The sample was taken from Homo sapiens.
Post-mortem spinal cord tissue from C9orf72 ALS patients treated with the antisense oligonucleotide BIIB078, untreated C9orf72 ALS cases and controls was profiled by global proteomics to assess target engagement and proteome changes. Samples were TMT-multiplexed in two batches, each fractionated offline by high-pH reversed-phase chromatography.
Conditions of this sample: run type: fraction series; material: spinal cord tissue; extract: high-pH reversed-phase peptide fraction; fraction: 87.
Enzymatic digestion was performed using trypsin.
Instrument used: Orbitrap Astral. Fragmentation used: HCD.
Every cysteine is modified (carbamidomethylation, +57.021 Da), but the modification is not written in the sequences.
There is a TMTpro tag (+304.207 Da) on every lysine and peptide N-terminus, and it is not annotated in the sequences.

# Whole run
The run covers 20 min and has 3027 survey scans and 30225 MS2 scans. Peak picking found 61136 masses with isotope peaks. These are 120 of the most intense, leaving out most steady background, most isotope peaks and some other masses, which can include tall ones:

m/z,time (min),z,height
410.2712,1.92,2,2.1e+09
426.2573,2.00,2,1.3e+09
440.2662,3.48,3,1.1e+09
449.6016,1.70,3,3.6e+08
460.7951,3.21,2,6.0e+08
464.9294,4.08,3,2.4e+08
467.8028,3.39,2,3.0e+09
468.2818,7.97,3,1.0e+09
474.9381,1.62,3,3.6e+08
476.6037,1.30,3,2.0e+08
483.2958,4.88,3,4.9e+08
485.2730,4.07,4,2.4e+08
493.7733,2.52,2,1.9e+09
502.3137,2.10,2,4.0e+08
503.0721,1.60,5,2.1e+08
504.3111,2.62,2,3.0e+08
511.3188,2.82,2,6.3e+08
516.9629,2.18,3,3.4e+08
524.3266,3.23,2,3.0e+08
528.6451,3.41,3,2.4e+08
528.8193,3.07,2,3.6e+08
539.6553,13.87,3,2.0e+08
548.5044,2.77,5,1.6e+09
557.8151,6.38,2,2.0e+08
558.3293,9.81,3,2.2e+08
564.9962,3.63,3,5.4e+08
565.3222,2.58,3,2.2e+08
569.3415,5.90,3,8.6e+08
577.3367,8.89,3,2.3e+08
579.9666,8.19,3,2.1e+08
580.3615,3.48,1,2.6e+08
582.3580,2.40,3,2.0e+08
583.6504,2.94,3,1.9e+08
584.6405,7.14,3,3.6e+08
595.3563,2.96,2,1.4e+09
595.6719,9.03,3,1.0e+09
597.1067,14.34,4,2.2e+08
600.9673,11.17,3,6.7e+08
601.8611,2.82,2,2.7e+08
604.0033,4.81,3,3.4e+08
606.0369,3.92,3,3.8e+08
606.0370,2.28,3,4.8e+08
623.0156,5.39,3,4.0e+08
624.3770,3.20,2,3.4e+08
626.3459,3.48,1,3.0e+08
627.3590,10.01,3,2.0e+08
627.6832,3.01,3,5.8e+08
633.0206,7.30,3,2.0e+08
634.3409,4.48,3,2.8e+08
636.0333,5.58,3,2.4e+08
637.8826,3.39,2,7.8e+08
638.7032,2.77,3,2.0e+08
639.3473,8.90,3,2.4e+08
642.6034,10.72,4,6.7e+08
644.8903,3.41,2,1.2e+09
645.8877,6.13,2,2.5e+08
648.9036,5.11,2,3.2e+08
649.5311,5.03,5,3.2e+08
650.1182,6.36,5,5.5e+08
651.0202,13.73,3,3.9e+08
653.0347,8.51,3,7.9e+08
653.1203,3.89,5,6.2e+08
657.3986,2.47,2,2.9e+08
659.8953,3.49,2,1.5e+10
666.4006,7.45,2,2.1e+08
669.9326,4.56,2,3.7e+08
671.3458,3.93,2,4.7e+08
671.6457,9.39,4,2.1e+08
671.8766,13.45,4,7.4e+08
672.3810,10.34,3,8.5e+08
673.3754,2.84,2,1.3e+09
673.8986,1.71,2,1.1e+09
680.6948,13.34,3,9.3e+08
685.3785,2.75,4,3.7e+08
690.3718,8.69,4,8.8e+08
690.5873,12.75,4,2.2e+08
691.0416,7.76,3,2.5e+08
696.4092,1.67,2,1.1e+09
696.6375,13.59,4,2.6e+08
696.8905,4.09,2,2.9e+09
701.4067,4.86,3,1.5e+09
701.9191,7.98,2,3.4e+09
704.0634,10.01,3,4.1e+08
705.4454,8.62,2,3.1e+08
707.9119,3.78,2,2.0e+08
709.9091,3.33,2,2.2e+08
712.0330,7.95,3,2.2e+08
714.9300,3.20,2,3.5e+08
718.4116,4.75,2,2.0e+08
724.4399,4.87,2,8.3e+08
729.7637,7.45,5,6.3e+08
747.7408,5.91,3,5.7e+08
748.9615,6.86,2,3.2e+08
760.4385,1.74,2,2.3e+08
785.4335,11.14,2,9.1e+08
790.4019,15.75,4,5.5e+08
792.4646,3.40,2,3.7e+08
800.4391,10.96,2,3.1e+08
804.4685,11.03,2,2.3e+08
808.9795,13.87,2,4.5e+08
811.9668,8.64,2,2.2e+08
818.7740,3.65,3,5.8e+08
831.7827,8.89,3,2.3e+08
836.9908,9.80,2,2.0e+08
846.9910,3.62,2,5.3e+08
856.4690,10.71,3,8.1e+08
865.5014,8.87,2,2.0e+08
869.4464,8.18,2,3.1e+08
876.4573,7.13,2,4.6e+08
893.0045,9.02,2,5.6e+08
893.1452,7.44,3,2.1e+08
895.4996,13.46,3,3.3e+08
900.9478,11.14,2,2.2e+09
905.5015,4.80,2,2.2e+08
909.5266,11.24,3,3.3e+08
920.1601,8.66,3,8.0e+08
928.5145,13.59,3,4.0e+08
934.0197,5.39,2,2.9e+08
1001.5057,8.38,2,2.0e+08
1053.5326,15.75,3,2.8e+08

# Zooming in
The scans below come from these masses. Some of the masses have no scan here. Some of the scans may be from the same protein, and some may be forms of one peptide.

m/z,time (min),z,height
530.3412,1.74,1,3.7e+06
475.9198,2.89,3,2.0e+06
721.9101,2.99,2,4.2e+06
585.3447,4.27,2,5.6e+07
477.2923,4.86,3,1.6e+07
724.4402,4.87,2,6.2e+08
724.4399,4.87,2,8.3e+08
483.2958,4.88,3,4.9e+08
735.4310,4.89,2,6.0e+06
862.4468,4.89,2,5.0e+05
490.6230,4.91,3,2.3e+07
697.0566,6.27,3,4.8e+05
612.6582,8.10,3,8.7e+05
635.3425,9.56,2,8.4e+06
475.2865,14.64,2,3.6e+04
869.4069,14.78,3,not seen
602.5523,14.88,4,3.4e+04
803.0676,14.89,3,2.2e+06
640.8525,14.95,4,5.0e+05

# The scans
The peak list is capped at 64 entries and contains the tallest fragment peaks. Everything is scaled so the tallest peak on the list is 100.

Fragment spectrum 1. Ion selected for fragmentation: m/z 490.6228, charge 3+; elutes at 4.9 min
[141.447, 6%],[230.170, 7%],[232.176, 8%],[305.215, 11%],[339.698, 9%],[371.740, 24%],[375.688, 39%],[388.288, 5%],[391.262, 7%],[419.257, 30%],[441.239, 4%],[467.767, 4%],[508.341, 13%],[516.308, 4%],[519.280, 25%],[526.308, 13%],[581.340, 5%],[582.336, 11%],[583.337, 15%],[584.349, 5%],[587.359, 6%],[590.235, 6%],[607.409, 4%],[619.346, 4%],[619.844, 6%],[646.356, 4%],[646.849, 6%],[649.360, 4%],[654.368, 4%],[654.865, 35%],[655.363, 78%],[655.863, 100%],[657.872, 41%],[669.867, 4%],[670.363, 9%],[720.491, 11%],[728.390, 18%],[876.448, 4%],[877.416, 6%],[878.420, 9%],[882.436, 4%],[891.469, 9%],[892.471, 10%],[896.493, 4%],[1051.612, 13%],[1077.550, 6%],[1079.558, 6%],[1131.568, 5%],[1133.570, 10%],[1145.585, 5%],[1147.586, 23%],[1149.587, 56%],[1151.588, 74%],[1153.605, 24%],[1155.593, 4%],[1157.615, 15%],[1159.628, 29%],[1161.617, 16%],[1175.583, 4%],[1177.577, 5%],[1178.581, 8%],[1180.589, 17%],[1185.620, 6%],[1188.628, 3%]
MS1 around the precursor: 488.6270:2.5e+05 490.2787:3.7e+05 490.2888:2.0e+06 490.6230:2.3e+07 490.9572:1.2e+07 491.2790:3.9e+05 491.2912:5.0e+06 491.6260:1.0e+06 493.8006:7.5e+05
First choice: NPPDIVGK + a sodium ion in place of a proton (+21.982 Da) (site open) (0.40)
Protein: Myelin protein P0 (MPZ, P25189), if the peptide is right
Matched peaks:
[141.447, 6%] n/a,[230.170, 7%] n/a,[232.176, 8%] n/a,[305.215, 11%] cleaved tag,[339.698, 9%] n/a,[371.740, 24%] n/a,[375.688, 39%] n/a,[388.288, 5%] n/a,[391.262, 7%] a1+,[419.257, 30%] b1+,[441.239, 4%] n/a,[467.767, 4%] n/a,[508.341, 13%] y2+,[516.308, 4%] b2+,[519.280, 25%] n/a,[526.308, 13%] y7++,[581.340, 5%] n/a,[582.336, 11%] n/a,[583.337, 15%] n/a,[584.349, 5%] n/a,[587.359, 6%] n/a,[590.235, 6%] n/a,[607.409, 4%] y3+,[619.346, 4%] n/a,[619.844, 6%] n/a,[646.356, 4%] n/a,[646.849, 6%] n/a,[649.360, 4%] n/a,[654.368, 4%] n/a,[654.865, 35%] n/a,[655.363, 78%] n/a,[655.863, 100%] n/a,[657.872, 41%] n/a,[669.867, 4%] n/a,[670.363, 9%] n/a,[720.491, 11%] y4+,[728.390, 18%] n/a,[876.448, 4%] n/a,[877.416, 6%] n/a,[878.420, 9%] n/a,[882.436, 4%] n/a,[891.469, 9%] n/a,[892.471, 10%] n/a,[896.493, 4%] n/a,[1051.612, 13%] y7+,[1077.550, 6%] n/a,[1079.558, 6%] n/a,[1131.568, 5%] n/a,[1133.570, 10%] n/a,[1145.585, 5%] n/a,[1147.586, 23%] n/a,[1149.587, 56%] n/a,[1151.588, 74%] n/a,[1153.605, 24%] n/a,[1155.593, 4%] n/a,[1157.615, 15%] n/a,[1159.628, 29%] n/a,[1161.617, 16%] n/a,[1175.583, 4%] n/a,[1177.577, 5%] n/a,[1178.581, 8%] n/a,[1180.589, 17%] n/a,[1185.620, 6%] n/a,[1188.628, 3%] n/a

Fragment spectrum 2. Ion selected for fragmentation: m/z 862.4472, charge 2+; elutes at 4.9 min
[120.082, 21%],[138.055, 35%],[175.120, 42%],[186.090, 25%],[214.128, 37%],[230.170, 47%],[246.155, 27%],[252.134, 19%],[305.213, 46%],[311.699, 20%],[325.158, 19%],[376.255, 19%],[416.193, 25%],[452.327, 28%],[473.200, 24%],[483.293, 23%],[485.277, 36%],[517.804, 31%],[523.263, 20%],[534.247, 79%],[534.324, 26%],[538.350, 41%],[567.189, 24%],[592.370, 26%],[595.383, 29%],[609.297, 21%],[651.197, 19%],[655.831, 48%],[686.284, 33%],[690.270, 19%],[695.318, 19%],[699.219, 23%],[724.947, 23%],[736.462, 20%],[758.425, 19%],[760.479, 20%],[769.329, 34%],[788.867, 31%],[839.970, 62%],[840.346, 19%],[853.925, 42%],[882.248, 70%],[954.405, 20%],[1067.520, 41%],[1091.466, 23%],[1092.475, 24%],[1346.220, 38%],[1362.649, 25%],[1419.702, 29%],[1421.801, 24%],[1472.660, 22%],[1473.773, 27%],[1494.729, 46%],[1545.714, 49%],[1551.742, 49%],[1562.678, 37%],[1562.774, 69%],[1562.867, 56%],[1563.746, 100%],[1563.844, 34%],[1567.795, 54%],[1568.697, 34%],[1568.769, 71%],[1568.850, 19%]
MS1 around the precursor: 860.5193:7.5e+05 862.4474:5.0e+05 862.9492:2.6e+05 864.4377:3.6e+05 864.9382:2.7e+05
First choice: GSCCGQLALINAR (0.90)
Protein: EMILIN-3 (EMILIN3, Q9NT22)
Matched peaks:
[120.082, 21%] n/a,[138.055, 35%] n/a,[175.120, 42%] y1+,[186.090, 25%] n/a,[214.128, 37%] n/a,[230.170, 47%] n/a,[246.155, 27%] y2+,[252.134, 19%] n/a,[305.213, 46%] cleaved tag,[311.699, 20%] n/a,[325.158, 19%] n/a,[376.255, 19%] n/a,[416.193, 25%] n/a,[452.327, 28%] n/a,[473.200, 24%] n/a,[483.293, 23%] n/a,[485.277, 36%] n/a,[517.804, 31%] n/a,[523.263, 20%] n/a,[534.247, 79%] n/a,[534.324, 26%] n/a,[538.350, 41%] n/a,[567.189, 24%] n/a,[592.370, 26%] n/a,[595.383, 29%] n/a,[609.297, 21%] b3+,[651.197, 19%] n/a,[655.831, 48%] n/a,[686.284, 33%] n/a,[690.270, 19%] n/a,[695.318, 19%] n/a,[699.219, 23%] n/a,[724.947, 23%] n/a,[736.462, 20%] n/a,[758.425, 19%] n/a,[760.479, 20%] n/a,[769.329, 34%] b4+,[788.867, 31%] n/a,[839.970, 62%] n/a,[840.346, 19%] n/a,[853.925, 42%] precursor-NH3++,[882.248, 70%] n/a,[954.405, 20%] b6+,[1067.520, 41%] n/a,[1091.466, 23%] n/a,[1092.475, 24%] n/a,[1346.220, 38%] n/a,[1362.649, 25%] y12+,[1419.702, 29%] n/a,[1421.801, 24%] n/a,[1472.660, 22%] n/a,[1473.773, 27%] n/a,[1494.729, 46%] n/a,[1545.714, 49%] n/a,[1551.742, 49%] n/a,[1562.678, 37%] n/a,[1562.774, 69%] n/a,[1562.867, 56%] n/a,[1563.746, 100%] n/a,[1563.844, 34%] n/a,[1567.795, 54%] n/a,[1568.697, 34%] n/a,[1568.769, 71%] n/a,[1568.850, 19%] n/a

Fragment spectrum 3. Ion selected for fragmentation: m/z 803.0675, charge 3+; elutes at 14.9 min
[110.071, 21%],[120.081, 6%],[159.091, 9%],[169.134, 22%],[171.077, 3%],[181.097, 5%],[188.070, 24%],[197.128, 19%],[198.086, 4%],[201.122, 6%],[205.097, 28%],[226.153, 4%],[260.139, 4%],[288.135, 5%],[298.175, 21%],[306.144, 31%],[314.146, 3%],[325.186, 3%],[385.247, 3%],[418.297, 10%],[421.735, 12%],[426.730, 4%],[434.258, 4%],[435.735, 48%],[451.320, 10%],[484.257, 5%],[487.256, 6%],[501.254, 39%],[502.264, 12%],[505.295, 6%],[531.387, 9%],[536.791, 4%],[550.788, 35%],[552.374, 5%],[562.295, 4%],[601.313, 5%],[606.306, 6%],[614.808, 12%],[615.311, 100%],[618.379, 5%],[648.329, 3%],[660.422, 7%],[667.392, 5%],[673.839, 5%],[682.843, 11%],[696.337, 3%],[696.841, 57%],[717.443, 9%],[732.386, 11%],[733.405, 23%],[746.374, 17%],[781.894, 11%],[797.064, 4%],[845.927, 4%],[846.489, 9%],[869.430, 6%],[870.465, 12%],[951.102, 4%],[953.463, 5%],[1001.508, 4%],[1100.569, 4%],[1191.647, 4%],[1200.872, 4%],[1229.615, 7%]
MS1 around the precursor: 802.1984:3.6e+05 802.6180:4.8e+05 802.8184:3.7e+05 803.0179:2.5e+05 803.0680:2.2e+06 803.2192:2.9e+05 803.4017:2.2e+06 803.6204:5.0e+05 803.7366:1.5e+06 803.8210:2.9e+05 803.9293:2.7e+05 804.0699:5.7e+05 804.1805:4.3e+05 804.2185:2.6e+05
First choice: EALDHMVEYVAQNTPVTW (0.99)
Protein: Perilipin-3 (PLIN3, O60664)
Matched peaks:
[110.071, 21%] H immonium,[120.081, 6%] n/a,[159.091, 9%] W immonium,[169.134, 22%] int. PV-CO,[171.077, 3%] n/a,[181.097, 5%] n/a,[188.070, 24%] n/a,[197.128, 19%] int. PV,[198.086, 4%] n/a,[201.122, 6%] int. VT,[205.097, 28%] y1+,[226.153, 4%] n/a,[260.139, 4%] n/a,[288.135, 5%] y2-H2O+,[298.175, 21%] int. TPV,[306.144, 31%] y2+,[314.146, 3%] int. AQN,[325.186, 3%] n/a,[385.247, 3%] n/a,[418.297, 10%] n/a,[421.735, 12%] n/a,[426.730, 4%] b5-H2O++,[434.258, 4%] b1+,[435.735, 48%] b5++,[451.320, 10%] n/a,[484.257, 5%] y4-H2O+,[487.256, 6%] n/a,[501.254, 39%] b6++,[502.264, 12%] y4+,[505.295, 6%] b2+,[531.387, 9%] n/a,[536.791, 4%] n/a,[550.788, 35%] b7++,[552.374, 5%] n/a,[562.295, 4%] n/a,[601.313, 5%] n/a,[606.306, 6%] b8-H2O++,[614.808, 12%] n/a,[615.311, 100%] b8++,[618.379, 5%] b3+,[648.329, 3%] n/a,[660.422, 7%] n/a,[667.392, 5%] n/a,[673.839, 5%] n/a,[682.843, 11%] n/a,[696.337, 3%] n/a,[696.841, 57%] b9++,[717.443, 9%] n/a,[732.386, 11%] n/a,[733.405, 23%] b4+,[746.374, 17%] b10++,[781.894, 11%] b11++,[797.064, 4%] precursor-H2O+++,[845.927, 4%] b12++,[846.489, 9%] n/a,[869.430, 6%] n/a,[870.465, 12%] b5+,[951.102, 4%] n/a,[953.463, 5%] b14++,[1001.508, 4%] b6+,[1100.569, 4%] b7+,[1191.647, 4%] n/a,[1200.872, 4%] n/a,[1229.615, 7%] b8+

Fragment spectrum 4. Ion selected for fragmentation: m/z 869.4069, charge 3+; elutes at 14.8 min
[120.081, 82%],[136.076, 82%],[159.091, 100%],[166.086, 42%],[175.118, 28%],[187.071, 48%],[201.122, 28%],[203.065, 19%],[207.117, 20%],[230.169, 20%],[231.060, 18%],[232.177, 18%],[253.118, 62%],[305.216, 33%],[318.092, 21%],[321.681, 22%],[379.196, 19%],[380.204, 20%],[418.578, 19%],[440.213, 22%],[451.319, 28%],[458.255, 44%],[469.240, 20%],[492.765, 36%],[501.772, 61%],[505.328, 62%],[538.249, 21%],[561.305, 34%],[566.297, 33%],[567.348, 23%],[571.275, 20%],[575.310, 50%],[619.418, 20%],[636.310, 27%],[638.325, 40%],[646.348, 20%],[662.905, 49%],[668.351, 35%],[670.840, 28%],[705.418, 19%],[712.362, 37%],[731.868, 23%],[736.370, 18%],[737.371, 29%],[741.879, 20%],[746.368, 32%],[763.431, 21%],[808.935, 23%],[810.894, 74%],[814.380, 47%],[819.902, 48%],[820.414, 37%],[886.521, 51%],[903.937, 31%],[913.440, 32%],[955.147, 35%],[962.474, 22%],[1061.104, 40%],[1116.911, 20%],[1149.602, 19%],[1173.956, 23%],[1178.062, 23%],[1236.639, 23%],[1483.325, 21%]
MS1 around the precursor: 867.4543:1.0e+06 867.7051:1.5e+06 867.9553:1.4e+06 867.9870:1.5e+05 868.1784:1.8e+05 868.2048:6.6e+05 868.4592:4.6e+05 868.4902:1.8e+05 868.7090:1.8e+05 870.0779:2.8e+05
First choice: VTLHCSFWSSEWVSDDISF (0.99)
Protein: Myelin protein P0 (MPZ, P25189)
Matched peaks:
[120.081, 82%] F immonium,[136.076, 82%] n/a,[159.091, 100%] W immonium,[166.086, 42%] y1+,[175.118, 28%] n/a,[187.071, 48%] n/a,[201.122, 28%] n/a,[203.065, 19%] n/a,[207.117, 20%] n/a,[230.169, 20%] n/a,[231.060, 18%] n/a,[232.177, 18%] n/a,[253.118, 62%] y2+,[305.216, 33%] cleaved tag,[318.092, 21%] int. SDD,[321.681, 22%] n/a,[379.196, 19%] n/a,[380.204, 20%] n/a,[418.578, 19%] n/a,[440.213, 22%] n/a,[451.319, 28%] n/a,[458.255, 44%] b5++,[469.240, 20%] n/a,[492.765, 36%] b6-H2O++,[501.772, 61%] b6++,[505.328, 62%] b2+,[538.249, 21%] n/a,[561.305, 34%] n/a,[566.297, 33%] b7-H2O++,[567.348, 23%] n/a,[571.275, 20%] n/a,[575.310, 50%] b7++,[619.418, 20%] n/a,[636.310, 27%] n/a,[638.325, 40%] n/a,[646.348, 20%] n/a,[662.905, 49%] n/a,[668.351, 35%] b8++,[670.840, 28%] n/a,[705.418, 19%] n/a,[712.362, 37%] n/a,[731.868, 23%] n/a,[736.370, 18%] n/a,[737.371, 29%] n/a,[741.879, 20%] n/a,[746.368, 32%] b10-H2O++,[763.431, 21%] n/a,[808.935, 23%] n/a,[810.894, 74%] b11-H2O++,[814.380, 47%] n/a,[819.902, 48%] b11++,[820.414, 37%] n/a,[886.521, 51%] n/a,[903.937, 31%] b12-H2O++,[913.440, 32%] n/a,[955.147, 35%] n/a,[962.474, 22%] b13++,[1061.104, 40%] n/a,[1116.911, 20%] n/a,[1149.602, 19%] b7+,[1173.956, 23%] n/a,[1178.062, 23%] n/a,[1236.639, 23%] n/a,[1483.325, 21%] n/a

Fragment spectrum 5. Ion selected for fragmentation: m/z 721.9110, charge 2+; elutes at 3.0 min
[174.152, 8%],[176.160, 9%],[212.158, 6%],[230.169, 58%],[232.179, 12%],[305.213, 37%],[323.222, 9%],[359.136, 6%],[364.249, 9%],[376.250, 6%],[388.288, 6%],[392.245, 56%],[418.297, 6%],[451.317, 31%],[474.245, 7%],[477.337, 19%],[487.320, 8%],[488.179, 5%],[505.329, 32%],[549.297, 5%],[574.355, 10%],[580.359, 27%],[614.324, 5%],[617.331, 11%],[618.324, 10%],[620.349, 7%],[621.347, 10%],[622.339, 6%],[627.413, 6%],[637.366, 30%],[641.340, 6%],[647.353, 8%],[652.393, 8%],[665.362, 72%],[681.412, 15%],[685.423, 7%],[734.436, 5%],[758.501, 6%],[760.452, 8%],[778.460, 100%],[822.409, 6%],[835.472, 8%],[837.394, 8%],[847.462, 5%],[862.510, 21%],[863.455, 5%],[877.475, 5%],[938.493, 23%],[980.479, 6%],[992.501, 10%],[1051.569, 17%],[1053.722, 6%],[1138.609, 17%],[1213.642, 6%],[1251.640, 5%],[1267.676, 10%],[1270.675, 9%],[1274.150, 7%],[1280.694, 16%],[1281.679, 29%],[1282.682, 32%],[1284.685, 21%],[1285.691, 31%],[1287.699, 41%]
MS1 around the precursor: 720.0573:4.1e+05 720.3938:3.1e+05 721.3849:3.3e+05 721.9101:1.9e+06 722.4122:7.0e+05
First choice: SLQDPM(ox)K (0.55); else LSPDQM(ox)K (0.30)
Protein: Islet cell autoantigen 1 (ICA1, Q05084), if the peptide is right
Matched peaks under the best match:
[174.152, 8%] n/a,[176.160, 9%] n/a,[212.158, 6%] n/a,[230.169, 58%] n/a,[232.179, 12%] n/a,[305.213, 37%] cleaved tag,[323.222, 9%] n/a,[359.136, 6%] n/a,[364.249, 9%] a1+,[376.250, 6%] n/a,[388.288, 6%] n/a,[392.245, 56%] b1+,[418.297, 6%] n/a,[451.317, 31%] y1+,[474.245, 7%] n/a,[477.337, 19%] a2+,[487.320, 8%] b2-H2O+,[488.179, 5%] n/a,[505.329, 32%] b2+,[549.297, 5%] n/a,[574.355, 10%] n/a,[580.359, 27%] n/a,[614.324, 5%] n/a,[617.331, 11%] n/a,[618.324, 10%] n/a,[620.349, 7%] n/a,[621.347, 10%] n/a,[622.339, 6%] n/a,[627.413, 6%] n/a,[637.366, 30%] n/a,[641.340, 6%] n/a,[647.353, 8%] n/a,[652.393, 8%] n/a,[665.362, 72%] n/a,[681.412, 15%] n/a,[685.423, 7%] n/a,[734.436, 5%] n/a,[758.501, 6%] n/a,[760.452, 8%] n/a,[778.460, 100%] n/a,[822.409, 6%] n/a,[835.472, 8%] n/a,[837.394, 8%] n/a,[847.462, 5%] n/a,[862.510, 21%] n/a,[863.455, 5%] n/a,[877.475, 5%] n/a,[938.493, 23%] y5+,[980.479, 6%] n/a,[992.501, 10%] b6+,[1051.569, 17%] y6+,[1053.722, 6%] n/a,[1138.609, 17%] n/a,[1213.642, 6%] n/a,[1251.640, 5%] n/a,[1267.676, 10%] n/a,[1270.675, 9%] n/a,[1274.150, 7%] n/a,[1280.694, 16%] n/a,[1281.679, 29%] n/a,[1282.682, 32%] n/a,[1284.685, 21%] n/a,[1285.691, 31%] n/a,[1287.699, 41%] n/a

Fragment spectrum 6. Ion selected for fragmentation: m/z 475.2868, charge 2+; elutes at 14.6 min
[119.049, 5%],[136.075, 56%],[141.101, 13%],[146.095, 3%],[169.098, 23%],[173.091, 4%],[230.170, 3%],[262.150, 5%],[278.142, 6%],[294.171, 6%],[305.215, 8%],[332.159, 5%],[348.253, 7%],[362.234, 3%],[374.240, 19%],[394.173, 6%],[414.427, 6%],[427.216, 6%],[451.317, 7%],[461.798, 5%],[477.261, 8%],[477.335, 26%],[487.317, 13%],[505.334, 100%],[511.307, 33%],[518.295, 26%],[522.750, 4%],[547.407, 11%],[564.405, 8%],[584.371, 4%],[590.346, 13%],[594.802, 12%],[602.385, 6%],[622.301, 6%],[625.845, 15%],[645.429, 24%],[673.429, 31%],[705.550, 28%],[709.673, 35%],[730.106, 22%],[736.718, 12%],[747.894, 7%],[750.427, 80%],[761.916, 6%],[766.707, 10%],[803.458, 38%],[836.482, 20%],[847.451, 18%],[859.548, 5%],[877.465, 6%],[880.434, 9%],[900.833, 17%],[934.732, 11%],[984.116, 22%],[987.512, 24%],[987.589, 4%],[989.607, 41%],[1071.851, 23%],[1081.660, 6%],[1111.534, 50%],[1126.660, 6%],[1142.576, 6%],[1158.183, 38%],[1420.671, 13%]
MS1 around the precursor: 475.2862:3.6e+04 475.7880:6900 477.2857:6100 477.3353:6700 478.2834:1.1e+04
First choice: unidentified

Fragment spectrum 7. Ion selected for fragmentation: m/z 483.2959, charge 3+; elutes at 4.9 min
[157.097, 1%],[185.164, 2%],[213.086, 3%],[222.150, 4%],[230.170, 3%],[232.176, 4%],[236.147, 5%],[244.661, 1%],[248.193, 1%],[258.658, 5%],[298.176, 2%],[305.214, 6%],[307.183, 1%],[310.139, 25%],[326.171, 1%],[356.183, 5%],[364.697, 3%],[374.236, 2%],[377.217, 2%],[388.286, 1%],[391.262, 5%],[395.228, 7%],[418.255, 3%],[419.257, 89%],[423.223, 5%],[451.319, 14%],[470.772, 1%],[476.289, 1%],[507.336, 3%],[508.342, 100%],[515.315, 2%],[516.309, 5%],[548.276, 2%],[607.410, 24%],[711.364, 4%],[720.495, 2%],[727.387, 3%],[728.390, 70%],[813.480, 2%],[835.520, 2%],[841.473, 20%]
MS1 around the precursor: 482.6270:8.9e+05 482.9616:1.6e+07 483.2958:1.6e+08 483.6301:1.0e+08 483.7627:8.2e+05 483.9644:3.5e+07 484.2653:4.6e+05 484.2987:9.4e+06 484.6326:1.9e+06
First choice: NPPDIVGK (0.99)
Protein: Myelin protein P0 (MPZ, P25189)
Matched peaks:
[157.097, 1%] int. VG,[185.164, 2%] n/a,[213.086, 3%] int. PD,[222.150, 4%] n/a,[230.170, 3%] n/a,[232.176, 4%] n/a,[236.147, 5%] n/a,[244.661, 1%] n/a,[248.193, 1%] n/a,[258.658, 5%] n/a,[298.176, 2%] n/a,[305.214, 6%] cleaved tag,[307.183, 1%] n/a,[310.139, 25%] int. PPD,[326.171, 1%] int. PDI,[356.183, 5%] n/a,[364.697, 3%] n/a,[374.236, 2%] n/a,[377.217, 2%] n/a,[388.286, 1%] n/a,[391.262, 5%] a1+,[395.228, 7%] n/a,[418.255, 3%] n/a,[419.257, 89%] b1+,[423.223, 5%] int. PPDI,[451.319, 14%] y1+,[470.772, 1%] n/a,[476.289, 1%] n/a,[507.336, 3%] n/a,[508.342, 100%] y2+,[515.315, 2%] y7++,[516.309, 5%] b2+,[548.276, 2%] n/a,[607.410, 24%] y3+,[711.364, 4%] b4-NH3+,[720.495, 2%] y4+,[727.387, 3%] n/a,[728.390, 70%] b4+,[813.480, 2%] a5+,[835.520, 2%] y5+,[841.473, 20%] b5+

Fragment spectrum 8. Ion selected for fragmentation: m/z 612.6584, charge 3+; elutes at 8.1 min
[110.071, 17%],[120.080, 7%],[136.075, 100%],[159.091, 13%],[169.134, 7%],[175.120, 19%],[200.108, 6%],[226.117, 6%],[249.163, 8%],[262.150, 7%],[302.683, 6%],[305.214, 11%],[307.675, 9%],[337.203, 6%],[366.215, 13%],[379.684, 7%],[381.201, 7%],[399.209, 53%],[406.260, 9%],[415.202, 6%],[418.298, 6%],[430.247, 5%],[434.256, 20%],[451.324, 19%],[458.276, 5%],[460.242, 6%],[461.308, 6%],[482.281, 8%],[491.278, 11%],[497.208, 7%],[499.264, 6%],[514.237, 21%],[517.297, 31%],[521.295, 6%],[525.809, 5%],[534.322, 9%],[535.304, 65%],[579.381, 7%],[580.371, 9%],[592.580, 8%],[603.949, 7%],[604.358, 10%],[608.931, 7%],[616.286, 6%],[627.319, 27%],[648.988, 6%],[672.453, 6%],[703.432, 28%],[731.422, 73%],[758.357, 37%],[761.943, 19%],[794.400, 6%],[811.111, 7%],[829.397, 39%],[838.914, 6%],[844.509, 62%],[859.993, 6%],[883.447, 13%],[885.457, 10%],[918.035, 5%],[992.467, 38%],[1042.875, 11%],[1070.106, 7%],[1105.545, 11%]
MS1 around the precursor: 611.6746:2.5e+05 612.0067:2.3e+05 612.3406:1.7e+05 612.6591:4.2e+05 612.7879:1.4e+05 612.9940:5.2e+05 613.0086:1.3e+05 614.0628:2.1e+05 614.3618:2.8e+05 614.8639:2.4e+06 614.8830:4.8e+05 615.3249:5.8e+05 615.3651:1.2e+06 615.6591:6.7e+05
First choice: Q(deam)TPVLYAMLDHSR (0.99)
Protein: Myelin protein P0 (MPZ, P25189)
Matched peaks:
[110.071, 17%] H immonium,[120.080, 7%] n/a,[136.075, 100%] Y immonium,[159.091, 13%] n/a,[169.134, 7%] n/a,[175.120, 19%] y1+,[200.108, 6%] y3++,[226.117, 6%] n/a,[249.163, 8%] n/a,[262.150, 7%] y2+,[302.683, 6%] n/a,[305.214, 11%] cleaved tag,[307.675, 9%] n/a,[337.203, 6%] n/a,[366.215, 13%] n/a,[379.684, 7%] y6++,[381.201, 7%] y3-H2O+,[399.209, 53%] y3+,[406.260, 9%] a1+,[415.202, 6%] y7++,[418.298, 6%] n/a,[430.247, 5%] n/a,[434.256, 20%] b1+,[451.324, 19%] n/a,[458.276, 5%] n/a,[460.242, 6%] n/a,[461.308, 6%] n/a,[482.281, 8%] n/a,[491.278, 11%] n/a,[497.208, 7%] y4-NH3+,[499.264, 6%] n/a,[514.237, 21%] y4+,[517.297, 31%] b2-H2O+,[521.295, 6%] n/a,[525.809, 5%] n/a,[534.322, 9%] n/a,[535.304, 65%] b2+,[579.381, 7%] n/a,[580.371, 9%] n/a,[592.580, 8%] n/a,[603.949, 7%] n/a,[604.358, 10%] a3+,[608.931, 7%] n/a,[616.286, 6%] n/a,[627.319, 27%] y5+,[648.988, 6%] n/a,[672.453, 6%] n/a,[703.432, 28%] a4+,[731.422, 73%] b4+,[758.357, 37%] y6+,[761.943, 19%] n/a,[794.400, 6%] n/a,[811.111, 7%] n/a,[829.397, 39%] y7+,[838.914, 6%] n/a,[844.509, 62%] b5+,[859.993, 6%] n/a,[883.447, 13%] n/a,[885.457, 10%] n/a,[918.035, 5%] n/a,[992.467, 38%] y8+,[1042.875, 11%] n/a,[1070.106, 7%] n/a,[1105.545, 11%] y9+

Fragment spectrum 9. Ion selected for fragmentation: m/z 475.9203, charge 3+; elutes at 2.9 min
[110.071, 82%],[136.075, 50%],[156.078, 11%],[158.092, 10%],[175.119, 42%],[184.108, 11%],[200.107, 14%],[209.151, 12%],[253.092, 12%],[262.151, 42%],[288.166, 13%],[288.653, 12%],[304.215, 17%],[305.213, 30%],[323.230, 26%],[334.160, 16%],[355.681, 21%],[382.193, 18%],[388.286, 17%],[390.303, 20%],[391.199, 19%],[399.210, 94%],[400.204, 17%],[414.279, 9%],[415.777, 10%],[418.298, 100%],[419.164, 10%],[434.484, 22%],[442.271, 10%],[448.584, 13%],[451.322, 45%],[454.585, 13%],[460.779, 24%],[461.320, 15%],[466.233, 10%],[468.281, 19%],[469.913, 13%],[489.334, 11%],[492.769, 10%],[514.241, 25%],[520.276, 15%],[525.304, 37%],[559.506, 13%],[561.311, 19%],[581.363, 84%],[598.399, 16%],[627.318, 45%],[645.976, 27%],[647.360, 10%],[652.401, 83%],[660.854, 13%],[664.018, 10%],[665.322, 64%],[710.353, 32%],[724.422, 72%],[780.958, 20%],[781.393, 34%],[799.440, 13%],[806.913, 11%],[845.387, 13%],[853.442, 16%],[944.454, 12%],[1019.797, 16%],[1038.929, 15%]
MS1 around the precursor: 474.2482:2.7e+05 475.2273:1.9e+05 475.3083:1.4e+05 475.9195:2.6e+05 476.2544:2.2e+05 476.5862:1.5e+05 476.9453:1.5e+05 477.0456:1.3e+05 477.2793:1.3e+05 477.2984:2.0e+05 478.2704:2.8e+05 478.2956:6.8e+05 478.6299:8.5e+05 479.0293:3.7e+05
Relative to scan 8, the neutral mass is about 410.21 Da lighter. Recurring here: that scan's y1+, y2+, y3+, y3++, y4+ and y5+.
First choice: LYAM(ox)LDHSR (0.99)
Protein: Myelin protein P0 (MPZ, P25189)
Matched peaks:
[110.071, 82%] H immonium,[136.075, 50%] Y immonium,[156.078, 11%] n/a,[158.092, 10%] y1-NH3+,[175.119, 42%] y1+,[184.108, 11%] n/a,[200.107, 14%] y3++,[209.151, 12%] n/a,[253.092, 12%] int. DH,[262.151, 42%] y2+,[288.166, 13%] n/a,[288.653, 12%] n/a,[304.215, 17%] n/a,[305.213, 30%] cleaved tag,[323.230, 26%] n/a,[334.160, 16%] n/a,[355.681, 21%] n/a,[382.193, 18%] n/a,[388.286, 17%] n/a,[390.303, 20%] a1+,[391.199, 19%] n/a,[399.210, 94%] y3+,[400.204, 17%] n/a,[414.279, 9%] n/a,[415.777, 10%] n/a,[418.298, 100%] b1+,[419.164, 10%] n/a,[434.484, 22%] n/a,[442.271, 10%] n/a,[448.584, 13%] n/a,[451.322, 45%] n/a,[454.585, 13%] precursor-CH4SO+++,[460.779, 24%] n/a,[461.320, 15%] n/a,[466.233, 10%] n/a,[468.281, 19%] n/a,[469.913, 13%] precursor-H2O+++,[489.334, 11%] n/a,[492.769, 10%] n/a,[514.241, 25%] y4+,[520.276, 15%] n/a,[525.304, 37%] n/a,[559.506, 13%] n/a,[561.311, 19%] n/a,[581.363, 84%] b2+,[598.399, 16%] n/a,[627.318, 45%] y5+,[645.976, 27%] n/a,[647.360, 10%] n/a,[652.401, 83%] b3+,[660.854, 13%] n/a,[664.018, 10%] n/a,[665.322, 64%] n/a,[710.353, 32%] y6-CH4SO+,[724.422, 72%] n/a,[780.958, 20%] n/a,[781.393, 34%] y7-CH4SO+,[799.440, 13%] b4+,[806.913, 11%] n/a,[845.387, 13%] y7+,[853.442, 16%] n/a,[944.454, 12%] y8-CH4SO+,[1019.797, 16%] n/a,[1038.929, 15%] n/a

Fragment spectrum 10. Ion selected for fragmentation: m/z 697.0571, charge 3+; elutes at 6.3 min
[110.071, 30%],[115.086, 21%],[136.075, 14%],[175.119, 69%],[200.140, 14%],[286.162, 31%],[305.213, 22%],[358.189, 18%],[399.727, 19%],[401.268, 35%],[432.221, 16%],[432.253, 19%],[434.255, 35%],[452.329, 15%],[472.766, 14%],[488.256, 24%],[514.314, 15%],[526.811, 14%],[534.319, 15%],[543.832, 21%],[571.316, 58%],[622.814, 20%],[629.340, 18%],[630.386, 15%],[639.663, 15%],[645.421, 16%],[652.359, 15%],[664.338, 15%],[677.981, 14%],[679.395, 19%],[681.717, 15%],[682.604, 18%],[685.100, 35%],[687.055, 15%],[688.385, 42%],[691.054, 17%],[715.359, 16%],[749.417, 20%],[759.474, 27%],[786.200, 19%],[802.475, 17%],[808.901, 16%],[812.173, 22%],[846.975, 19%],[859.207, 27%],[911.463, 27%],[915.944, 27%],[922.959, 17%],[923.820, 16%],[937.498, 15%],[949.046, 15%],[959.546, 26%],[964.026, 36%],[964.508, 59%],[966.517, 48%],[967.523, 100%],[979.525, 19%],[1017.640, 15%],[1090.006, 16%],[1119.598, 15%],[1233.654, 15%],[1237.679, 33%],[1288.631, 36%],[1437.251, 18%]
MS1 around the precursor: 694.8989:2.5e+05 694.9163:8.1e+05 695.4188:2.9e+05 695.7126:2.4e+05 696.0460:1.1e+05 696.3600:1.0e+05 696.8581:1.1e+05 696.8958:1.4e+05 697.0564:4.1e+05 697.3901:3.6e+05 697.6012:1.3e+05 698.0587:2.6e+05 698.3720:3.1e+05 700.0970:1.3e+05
First choice: LGGLRPESPESLTSVSR (0.90)
Protein: Coiled-coil domain-containing protein 86 (CCDC86, Q9H6F5)
Matched peaks:
[110.071, 30%] n/a,[115.086, 21%] n/a,[136.075, 14%] n/a,[175.119, 69%] y1+,[200.140, 14%] n/a,[286.162, 31%] n/a,[305.213, 22%] cleaved tag,[358.189, 18%] n/a,[399.727, 19%] n/a,[401.268, 35%] b5++,[432.221, 16%] n/a,[432.253, 19%] n/a,[434.255, 35%] n/a,[452.329, 15%] n/a,[472.766, 14%] n/a,[488.256, 24%] y9++,[514.314, 15%] b7++,[526.811, 14%] n/a,[534.319, 15%] n/a,[543.832, 21%] n/a,[571.316, 58%] n/a,[622.814, 20%] n/a,[629.340, 18%] n/a,[630.386, 15%] n/a,[639.663, 15%] n/a,[645.421, 16%] b4+,[652.359, 15%] n/a,[664.338, 15%] n/a,[677.981, 14%] n/a,[679.395, 19%] n/a,[681.717, 15%] n/a,[682.604, 18%] n/a,[685.100, 35%] n/a,[687.055, 15%] n/a,[688.385, 42%] n/a,[691.054, 17%] precursor-H2O+++,[715.359, 16%] n/a,[749.417, 20%] y7+,[759.474, 27%] n/a,[786.200, 19%] n/a,[802.475, 17%] n/a,[808.901, 16%] n/a,[812.173, 22%] n/a,[846.975, 19%] n/a,[859.207, 27%] n/a,[911.463, 27%] n/a,[915.944, 27%] n/a,[922.959, 17%] n/a,[923.820, 16%] n/a,[937.498, 15%] n/a,[949.046, 15%] n/a,[959.546, 26%] n/a,[964.026, 36%] n/a,[964.508, 59%] n/a,[966.517, 48%] n/a,[967.523, 100%] n/a,[979.525, 19%] n/a,[1017.640, 15%] n/a,[1090.006, 16%] n/a,[1119.598, 15%] n/a,[1233.654, 15%] n/a,[1237.679, 33%] n/a,[1288.631, 36%] y12+,[1437.251, 18%] n/a

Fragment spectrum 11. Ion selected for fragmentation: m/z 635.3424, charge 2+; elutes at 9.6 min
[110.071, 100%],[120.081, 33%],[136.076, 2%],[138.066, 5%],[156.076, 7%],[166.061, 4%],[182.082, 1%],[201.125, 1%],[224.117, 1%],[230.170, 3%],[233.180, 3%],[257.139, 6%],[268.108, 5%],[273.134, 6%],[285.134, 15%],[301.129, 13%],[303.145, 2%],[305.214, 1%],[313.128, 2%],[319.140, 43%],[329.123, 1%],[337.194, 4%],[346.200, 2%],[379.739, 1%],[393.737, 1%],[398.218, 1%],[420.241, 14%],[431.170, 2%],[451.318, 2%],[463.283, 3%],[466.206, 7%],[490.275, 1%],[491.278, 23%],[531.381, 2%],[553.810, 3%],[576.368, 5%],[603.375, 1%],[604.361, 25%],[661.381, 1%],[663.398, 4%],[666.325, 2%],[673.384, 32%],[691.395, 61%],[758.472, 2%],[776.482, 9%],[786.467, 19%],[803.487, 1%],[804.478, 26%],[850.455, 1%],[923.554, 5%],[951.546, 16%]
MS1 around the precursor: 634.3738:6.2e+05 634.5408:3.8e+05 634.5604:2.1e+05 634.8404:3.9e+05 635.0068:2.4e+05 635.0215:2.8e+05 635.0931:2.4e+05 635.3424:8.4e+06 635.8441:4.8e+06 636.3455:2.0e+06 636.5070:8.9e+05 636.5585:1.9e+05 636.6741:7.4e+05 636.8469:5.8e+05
First choice: DAISIFHY (0.99)
Protein: Myelin protein P0 (MPZ, P25189)
Matched peaks:
[110.071, 100%] H immonium,[120.081, 33%] F immonium,[136.076, 2%] Y immonium,[138.066, 5%] n/a,[156.076, 7%] n/a,[166.061, 4%] n/a,[182.082, 1%] y1+,[201.125, 1%] int. IS,[224.117, 1%] n/a,[230.170, 3%] n/a,[233.180, 3%] n/a,[257.139, 6%] int. FH-CO,[268.108, 5%] n/a,[273.134, 6%] n/a,[285.134, 15%] int. FH,[301.129, 13%] y2-H2O+,[303.145, 2%] n/a,[305.214, 1%] cleaved tag,[313.128, 2%] n/a,[319.140, 43%] y2+,[329.123, 1%] n/a,[337.194, 4%] n/a,[346.200, 2%] n/a,[379.739, 1%] n/a,[393.737, 1%] n/a,[398.218, 1%] int. IFH,[420.241, 14%] b1+,[431.170, 2%] n/a,[451.318, 2%] n/a,[463.283, 3%] a2+,[466.206, 7%] y3+,[490.275, 1%] n/a,[491.278, 23%] b2+,[531.381, 2%] n/a,[553.810, 3%] n/a,[576.368, 5%] a3+,[603.375, 1%] n/a,[604.361, 25%] b3+,[661.381, 1%] n/a,[663.398, 4%] a4+,[666.325, 2%] y5+,[673.384, 32%] b4-H2O+,[691.395, 61%] b4+,[758.472, 2%] n/a,[776.482, 9%] a5+,[786.467, 19%] b5-H2O+,[803.487, 1%] n/a,[804.478, 26%] b5+,[850.455, 1%] n/a,[923.554, 5%] a6+,[951.546, 16%] b6+

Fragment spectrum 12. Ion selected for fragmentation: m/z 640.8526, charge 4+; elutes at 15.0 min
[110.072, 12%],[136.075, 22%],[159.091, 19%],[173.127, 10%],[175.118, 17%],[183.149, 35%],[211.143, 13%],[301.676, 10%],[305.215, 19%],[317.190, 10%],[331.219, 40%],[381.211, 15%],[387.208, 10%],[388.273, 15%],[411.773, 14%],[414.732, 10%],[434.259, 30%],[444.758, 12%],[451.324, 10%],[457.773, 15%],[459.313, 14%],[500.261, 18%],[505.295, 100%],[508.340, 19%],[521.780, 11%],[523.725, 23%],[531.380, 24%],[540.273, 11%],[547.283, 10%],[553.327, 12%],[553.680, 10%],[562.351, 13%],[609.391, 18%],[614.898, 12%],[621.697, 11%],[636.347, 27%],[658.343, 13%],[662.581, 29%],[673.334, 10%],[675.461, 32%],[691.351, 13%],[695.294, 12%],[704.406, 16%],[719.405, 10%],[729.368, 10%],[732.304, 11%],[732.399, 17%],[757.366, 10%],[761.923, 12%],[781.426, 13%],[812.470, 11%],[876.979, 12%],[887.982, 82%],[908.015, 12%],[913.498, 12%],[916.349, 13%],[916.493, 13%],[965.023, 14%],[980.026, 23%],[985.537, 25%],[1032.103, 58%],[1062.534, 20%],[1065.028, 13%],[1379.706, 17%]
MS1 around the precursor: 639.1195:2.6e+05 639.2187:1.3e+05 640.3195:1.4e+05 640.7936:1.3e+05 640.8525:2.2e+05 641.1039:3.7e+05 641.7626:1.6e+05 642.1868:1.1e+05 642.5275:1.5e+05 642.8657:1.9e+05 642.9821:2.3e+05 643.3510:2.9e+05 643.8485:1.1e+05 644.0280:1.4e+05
First choice: EAPPSPLTSLALLEEYVDRR (0.90)
Protein: EMILIN-3 (EMILIN3, Q9NT22)
Matched peaks:
[110.072, 12%] n/a,[136.075, 22%] Y immonium,[159.091, 19%] n/a,[173.127, 10%] n/a,[175.118, 17%] y1+,[183.149, 35%] n/a,[211.143, 13%] n/a,[301.676, 10%] n/a,[305.215, 19%] cleaved tag,[317.190, 10%] n/a,[331.219, 40%] y2+,[381.211, 15%] n/a,[387.208, 10%] n/a,[388.273, 15%] n/a,[411.773, 14%] n/a,[414.732, 10%] n/a,[434.259, 30%] b1+,[444.758, 12%] n/a,[451.324, 10%] n/a,[457.773, 15%] n/a,[459.313, 14%] n/a,[500.261, 18%] n/a,[505.295, 100%] b2+,[508.340, 19%] n/a,[521.780, 11%] n/a,[523.725, 23%] n/a,[531.380, 24%] n/a,[540.273, 11%] y8++,[547.283, 10%] n/a,[553.327, 12%] n/a,[553.680, 10%] n/a,[562.351, 13%] n/a,[609.391, 18%] n/a,[614.898, 12%] n/a,[621.697, 11%] n/a,[636.347, 27%] precursor-H2O++++,[658.343, 13%] n/a,[662.581, 29%] n/a,[673.334, 10%] n/a,[675.461, 32%] n/a,[691.351, 13%] y5-NH3+,[695.294, 12%] n/a,[704.406, 16%] n/a,[719.405, 10%] n/a,[729.368, 10%] n/a,[732.304, 11%] n/a,[732.399, 17%] y12++,[757.366, 10%] n/a,[761.923, 12%] n/a,[781.426, 13%] n/a,[812.470, 11%] n/a,[876.979, 12%] n/a,[887.982, 82%] y15++,[908.015, 12%] n/a,[913.498, 12%] n/a,[916.349, 13%] n/a,[916.493, 13%] n/a,[965.023, 14%] n/a,[980.026, 23%] y17++,[985.537, 25%] n/a,[1032.103, 58%] n/a,[1062.534, 20%] y8-NH3+,[1065.028, 13%] n/a,[1379.706, 17%] n/a

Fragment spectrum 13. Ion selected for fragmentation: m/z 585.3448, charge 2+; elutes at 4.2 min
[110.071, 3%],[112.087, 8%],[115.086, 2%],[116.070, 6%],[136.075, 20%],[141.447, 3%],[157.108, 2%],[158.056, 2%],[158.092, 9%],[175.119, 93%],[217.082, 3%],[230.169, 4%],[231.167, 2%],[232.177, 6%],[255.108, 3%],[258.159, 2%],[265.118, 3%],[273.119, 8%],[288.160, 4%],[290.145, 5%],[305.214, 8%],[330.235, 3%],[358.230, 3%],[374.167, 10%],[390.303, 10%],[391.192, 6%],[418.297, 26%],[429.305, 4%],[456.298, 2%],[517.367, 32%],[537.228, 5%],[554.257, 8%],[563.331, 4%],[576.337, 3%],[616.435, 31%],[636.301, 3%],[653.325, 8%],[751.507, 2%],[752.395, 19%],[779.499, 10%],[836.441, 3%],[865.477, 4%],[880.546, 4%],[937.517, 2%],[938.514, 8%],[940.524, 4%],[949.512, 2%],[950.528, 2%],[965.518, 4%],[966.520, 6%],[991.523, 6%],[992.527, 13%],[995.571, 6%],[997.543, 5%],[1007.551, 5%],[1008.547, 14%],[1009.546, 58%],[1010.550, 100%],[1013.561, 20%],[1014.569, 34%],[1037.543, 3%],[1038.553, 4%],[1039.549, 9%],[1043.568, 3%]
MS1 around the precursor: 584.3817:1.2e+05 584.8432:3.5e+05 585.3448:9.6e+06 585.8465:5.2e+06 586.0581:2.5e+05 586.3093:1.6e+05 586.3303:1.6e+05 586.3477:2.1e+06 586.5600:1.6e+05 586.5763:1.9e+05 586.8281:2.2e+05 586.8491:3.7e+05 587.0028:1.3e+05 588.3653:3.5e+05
First choice: IVVYTDR (0.99)
Protein: Myelin protein P0 (MPZ, P25189)
Matched peaks:
[110.071, 3%] n/a,[112.087, 8%] R-NH3 immonium,[115.086, 2%] n/a,[116.070, 6%] n/a,[136.075, 20%] Y immonium,[141.447, 3%] n/a,[157.108, 2%] y1-H2O+,[158.056, 2%] n/a,[158.092, 9%] y1-NH3+,[175.119, 93%] y1+,[217.082, 3%] int. TD,[230.169, 4%] n/a,[231.167, 2%] n/a,[232.177, 6%] n/a,[255.108, 3%] n/a,[258.159, 2%] n/a,[265.118, 3%] int. YT,[273.119, 8%] y2-NH3+,[288.160, 4%] n/a,[290.145, 5%] y2+,[305.214, 8%] cleaved tag,[330.235, 3%] n/a,[358.230, 3%] n/a,[374.167, 10%] y3-NH3+,[390.303, 10%] a1+,[391.192, 6%] y3+,[418.297, 26%] b1+,[429.305, 4%] n/a,[456.298, 2%] n/a,[517.367, 32%] b2+,[537.228, 5%] y4-NH3+,[554.257, 8%] y4+,[563.331, 4%] n/a,[576.337, 3%] precursor-H2O++,[616.435, 31%] b3+,[636.301, 3%] y5-NH3+,[653.325, 8%] y5+,[751.507, 2%] a4+,[752.395, 19%] y6+,[779.499, 10%] b4+,[836.441, 3%] n/a,[865.477, 4%] n/a,[880.546, 4%] b5+,[937.517, 2%] n/a,[938.514, 8%] n/a,[940.524, 4%] n/a,[949.512, 2%] n/a,[950.528, 2%] n/a,[965.518, 4%] n/a,[966.520, 6%] n/a,[991.523, 6%] n/a,[992.527, 13%] n/a,[995.571, 6%] b6+,[997.543, 5%] n/a,[1007.551, 5%] n/a,[1008.547, 14%] n/a,[1009.546, 58%] n/a,[1010.550, 100%] n/a,[1013.561, 20%] n/a,[1014.569, 34%] n/a,[1037.543, 3%] n/a,[1038.553, 4%] n/a,[1039.549, 9%] n/a,[1043.568, 3%] n/a

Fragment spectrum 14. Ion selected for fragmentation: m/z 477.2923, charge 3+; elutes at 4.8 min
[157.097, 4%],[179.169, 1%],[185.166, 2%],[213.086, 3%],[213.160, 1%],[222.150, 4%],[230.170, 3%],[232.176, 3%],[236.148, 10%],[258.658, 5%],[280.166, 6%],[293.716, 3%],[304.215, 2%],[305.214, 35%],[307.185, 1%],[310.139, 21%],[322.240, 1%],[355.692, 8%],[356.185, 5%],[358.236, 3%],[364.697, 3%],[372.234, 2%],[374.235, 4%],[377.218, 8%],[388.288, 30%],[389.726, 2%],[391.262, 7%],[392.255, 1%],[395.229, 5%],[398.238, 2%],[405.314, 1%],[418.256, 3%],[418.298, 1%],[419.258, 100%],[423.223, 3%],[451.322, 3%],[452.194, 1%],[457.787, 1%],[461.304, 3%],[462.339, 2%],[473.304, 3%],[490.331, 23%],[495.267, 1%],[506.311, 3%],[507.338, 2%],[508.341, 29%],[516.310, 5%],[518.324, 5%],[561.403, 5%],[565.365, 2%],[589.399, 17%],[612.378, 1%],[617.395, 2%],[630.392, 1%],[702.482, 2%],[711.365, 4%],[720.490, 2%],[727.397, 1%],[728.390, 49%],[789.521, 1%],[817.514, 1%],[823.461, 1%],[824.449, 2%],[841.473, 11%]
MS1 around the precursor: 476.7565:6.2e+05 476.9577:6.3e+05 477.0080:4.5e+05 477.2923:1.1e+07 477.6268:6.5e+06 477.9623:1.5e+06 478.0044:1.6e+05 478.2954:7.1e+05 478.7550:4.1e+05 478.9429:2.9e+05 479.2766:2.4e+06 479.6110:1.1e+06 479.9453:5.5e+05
First choice: not identified

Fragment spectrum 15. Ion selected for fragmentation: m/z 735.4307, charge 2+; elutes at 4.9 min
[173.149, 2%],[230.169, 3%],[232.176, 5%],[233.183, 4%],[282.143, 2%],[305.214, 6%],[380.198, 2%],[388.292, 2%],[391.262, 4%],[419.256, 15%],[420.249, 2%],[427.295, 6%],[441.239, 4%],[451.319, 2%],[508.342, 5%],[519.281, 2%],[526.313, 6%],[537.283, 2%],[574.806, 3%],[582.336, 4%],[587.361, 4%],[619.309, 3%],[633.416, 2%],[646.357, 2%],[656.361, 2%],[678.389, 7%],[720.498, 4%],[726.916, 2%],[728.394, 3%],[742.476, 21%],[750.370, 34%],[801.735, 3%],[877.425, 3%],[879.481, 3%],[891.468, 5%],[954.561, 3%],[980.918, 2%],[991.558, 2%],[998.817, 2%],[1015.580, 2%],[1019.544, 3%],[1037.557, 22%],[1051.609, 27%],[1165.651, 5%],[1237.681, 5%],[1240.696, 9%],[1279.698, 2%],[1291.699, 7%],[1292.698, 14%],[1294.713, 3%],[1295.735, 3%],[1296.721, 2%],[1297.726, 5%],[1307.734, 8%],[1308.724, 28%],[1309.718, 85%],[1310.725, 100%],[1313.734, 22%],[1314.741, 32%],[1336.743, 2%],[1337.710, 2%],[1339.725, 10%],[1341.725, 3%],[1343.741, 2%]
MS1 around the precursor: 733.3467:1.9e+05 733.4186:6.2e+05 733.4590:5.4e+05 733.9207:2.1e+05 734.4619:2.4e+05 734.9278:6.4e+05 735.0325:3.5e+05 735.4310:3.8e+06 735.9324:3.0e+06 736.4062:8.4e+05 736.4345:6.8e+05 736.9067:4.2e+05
Compared with scan 7, the neutral mass is about 21.98 Da heavier. Recurring here: scan 7's b1+, y1+, y2+ and y4+. Moved by the same mass, divided by the ion's charge: scan 7's b4+ to 750.370, y7++ to 526.313.
First choice: NPPDIVGK with a sodium ion in place of a proton (+21.982 Da); the site is not settled (0.90)
Protein: Myelin protein P0 (MPZ, P25189)
Matched peaks:
[173.149, 2%] n/a,[230.169, 3%] n/a,[232.176, 5%] n/a,[233.183, 4%] n/a,[282.143, 2%] n/a,[305.214, 6%] cleaved tag,[380.198, 2%] n/a,[388.292, 2%] n/a,[391.262, 4%] a1+,[419.256, 15%] b1+,[420.249, 2%] y5-H2O++,[427.295, 6%] n/a,[441.239, 4%] n/a,[451.319, 2%] y1+,[508.342, 5%] y2+,[519.281, 2%] n/a,[526.313, 6%] y7++,[537.283, 2%] n/a,[574.806, 3%] n/a,[582.336, 4%] n/a,[587.361, 4%] n/a,[619.309, 3%] n/a,[633.416, 2%] n/a,[646.357, 2%] n/a,[656.361, 2%] n/a,[678.389, 7%] n/a,[720.498, 4%] y4+,[726.916, 2%] precursor-NH3++,[728.394, 3%] n/a,[742.476, 21%] n/a,[750.370, 34%] b4+,[801.735, 3%] n/a,[877.425, 3%] n/a,[879.481, 3%] n/a,[891.468, 5%] n/a,[954.561, 3%] y6+,[980.918, 2%] n/a,[991.558, 2%] a7+,[998.817, 2%] n/a,[1015.580, 2%] n/a,[1019.544, 3%] b7+,[1037.557, 22%] n/a,[1051.609, 27%] y7+,[1165.651, 5%] n/a,[1237.681, 5%] n/a,[1240.696, 9%] n/a,[1279.698, 2%] n/a,[1291.699, 7%] n/a,[1292.698, 14%] n/a,[1294.713, 3%] n/a,[1295.735, 3%] n/a,[1296.721, 2%] n/a,[1297.726, 5%] n/a,[1307.734, 8%] n/a,[1308.724, 28%] n/a,[1309.718, 85%] n/a,[1310.725, 100%] n/a,[1313.734, 22%] n/a,[1314.741, 32%] n/a,[1336.743, 2%] n/a,[1337.710, 2%] n/a,[1339.725, 10%] n/a,[1341.725, 3%] n/a,[1343.741, 2%] n/a

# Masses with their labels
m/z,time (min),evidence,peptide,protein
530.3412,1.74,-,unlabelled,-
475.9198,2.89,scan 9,LYAM(ox)LDHSR,MPZ
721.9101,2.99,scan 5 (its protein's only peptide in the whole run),SLQDPM(ox)K (uncertain),"ICA1, if the peptide is right (rests on one peptide)"
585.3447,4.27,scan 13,IVVYTDR,MPZ
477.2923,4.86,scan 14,unlabelled,-
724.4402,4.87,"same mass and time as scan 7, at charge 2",NPPDIVGK,MPZ
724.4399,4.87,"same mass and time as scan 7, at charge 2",NPPDIVGK,MPZ
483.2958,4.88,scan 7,NPPDIVGK,MPZ
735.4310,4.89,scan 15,NPPDIVGK with a sodium ion in place of a proton (+21.982 Da); the site is not settled,MPZ
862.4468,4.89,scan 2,GSCCGQLALINAR,EMILIN3
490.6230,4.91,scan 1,NPPDIVGK with a sodium ion in place of a proton (+21.982 Da) (unlocalised) (only a guess),"MPZ, if the peptide is right"
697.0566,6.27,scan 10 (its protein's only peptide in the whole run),LGGLRPESPESLTSVSR,CCDC86 (rests on one peptide)
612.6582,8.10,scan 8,Q(deam)TPVLYAMLDHSR,MPZ
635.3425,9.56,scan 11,DAISIFHY,MPZ
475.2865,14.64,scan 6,unlabelled,-
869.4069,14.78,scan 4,VTLHCSFWSSEWVSDDISF,MPZ
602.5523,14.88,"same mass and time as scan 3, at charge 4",EALDHMVEYVAQNTPVTW,PLIN3
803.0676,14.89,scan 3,EALDHMVEYVAQNTPVTW,PLIN3
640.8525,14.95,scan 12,EAPPSPLTSLALLEEYVDRR,EMILIN3

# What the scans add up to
- Scans 2 and 12: 2 peptides of EMILIN-3 (EMILIN3, Q9NT22). These scans cover residues 288-307 and 382-394 of its 766 residues.
- Scans 4, 7, 8, 9, 11, 13 and 15: 6 peptides of Myelin protein P0 (MPZ, P25189). These scans cover residues 30-36, 46-64, 75-82, 131-138 and 215-227 of its 248 residues. Scan 1 may belong here too.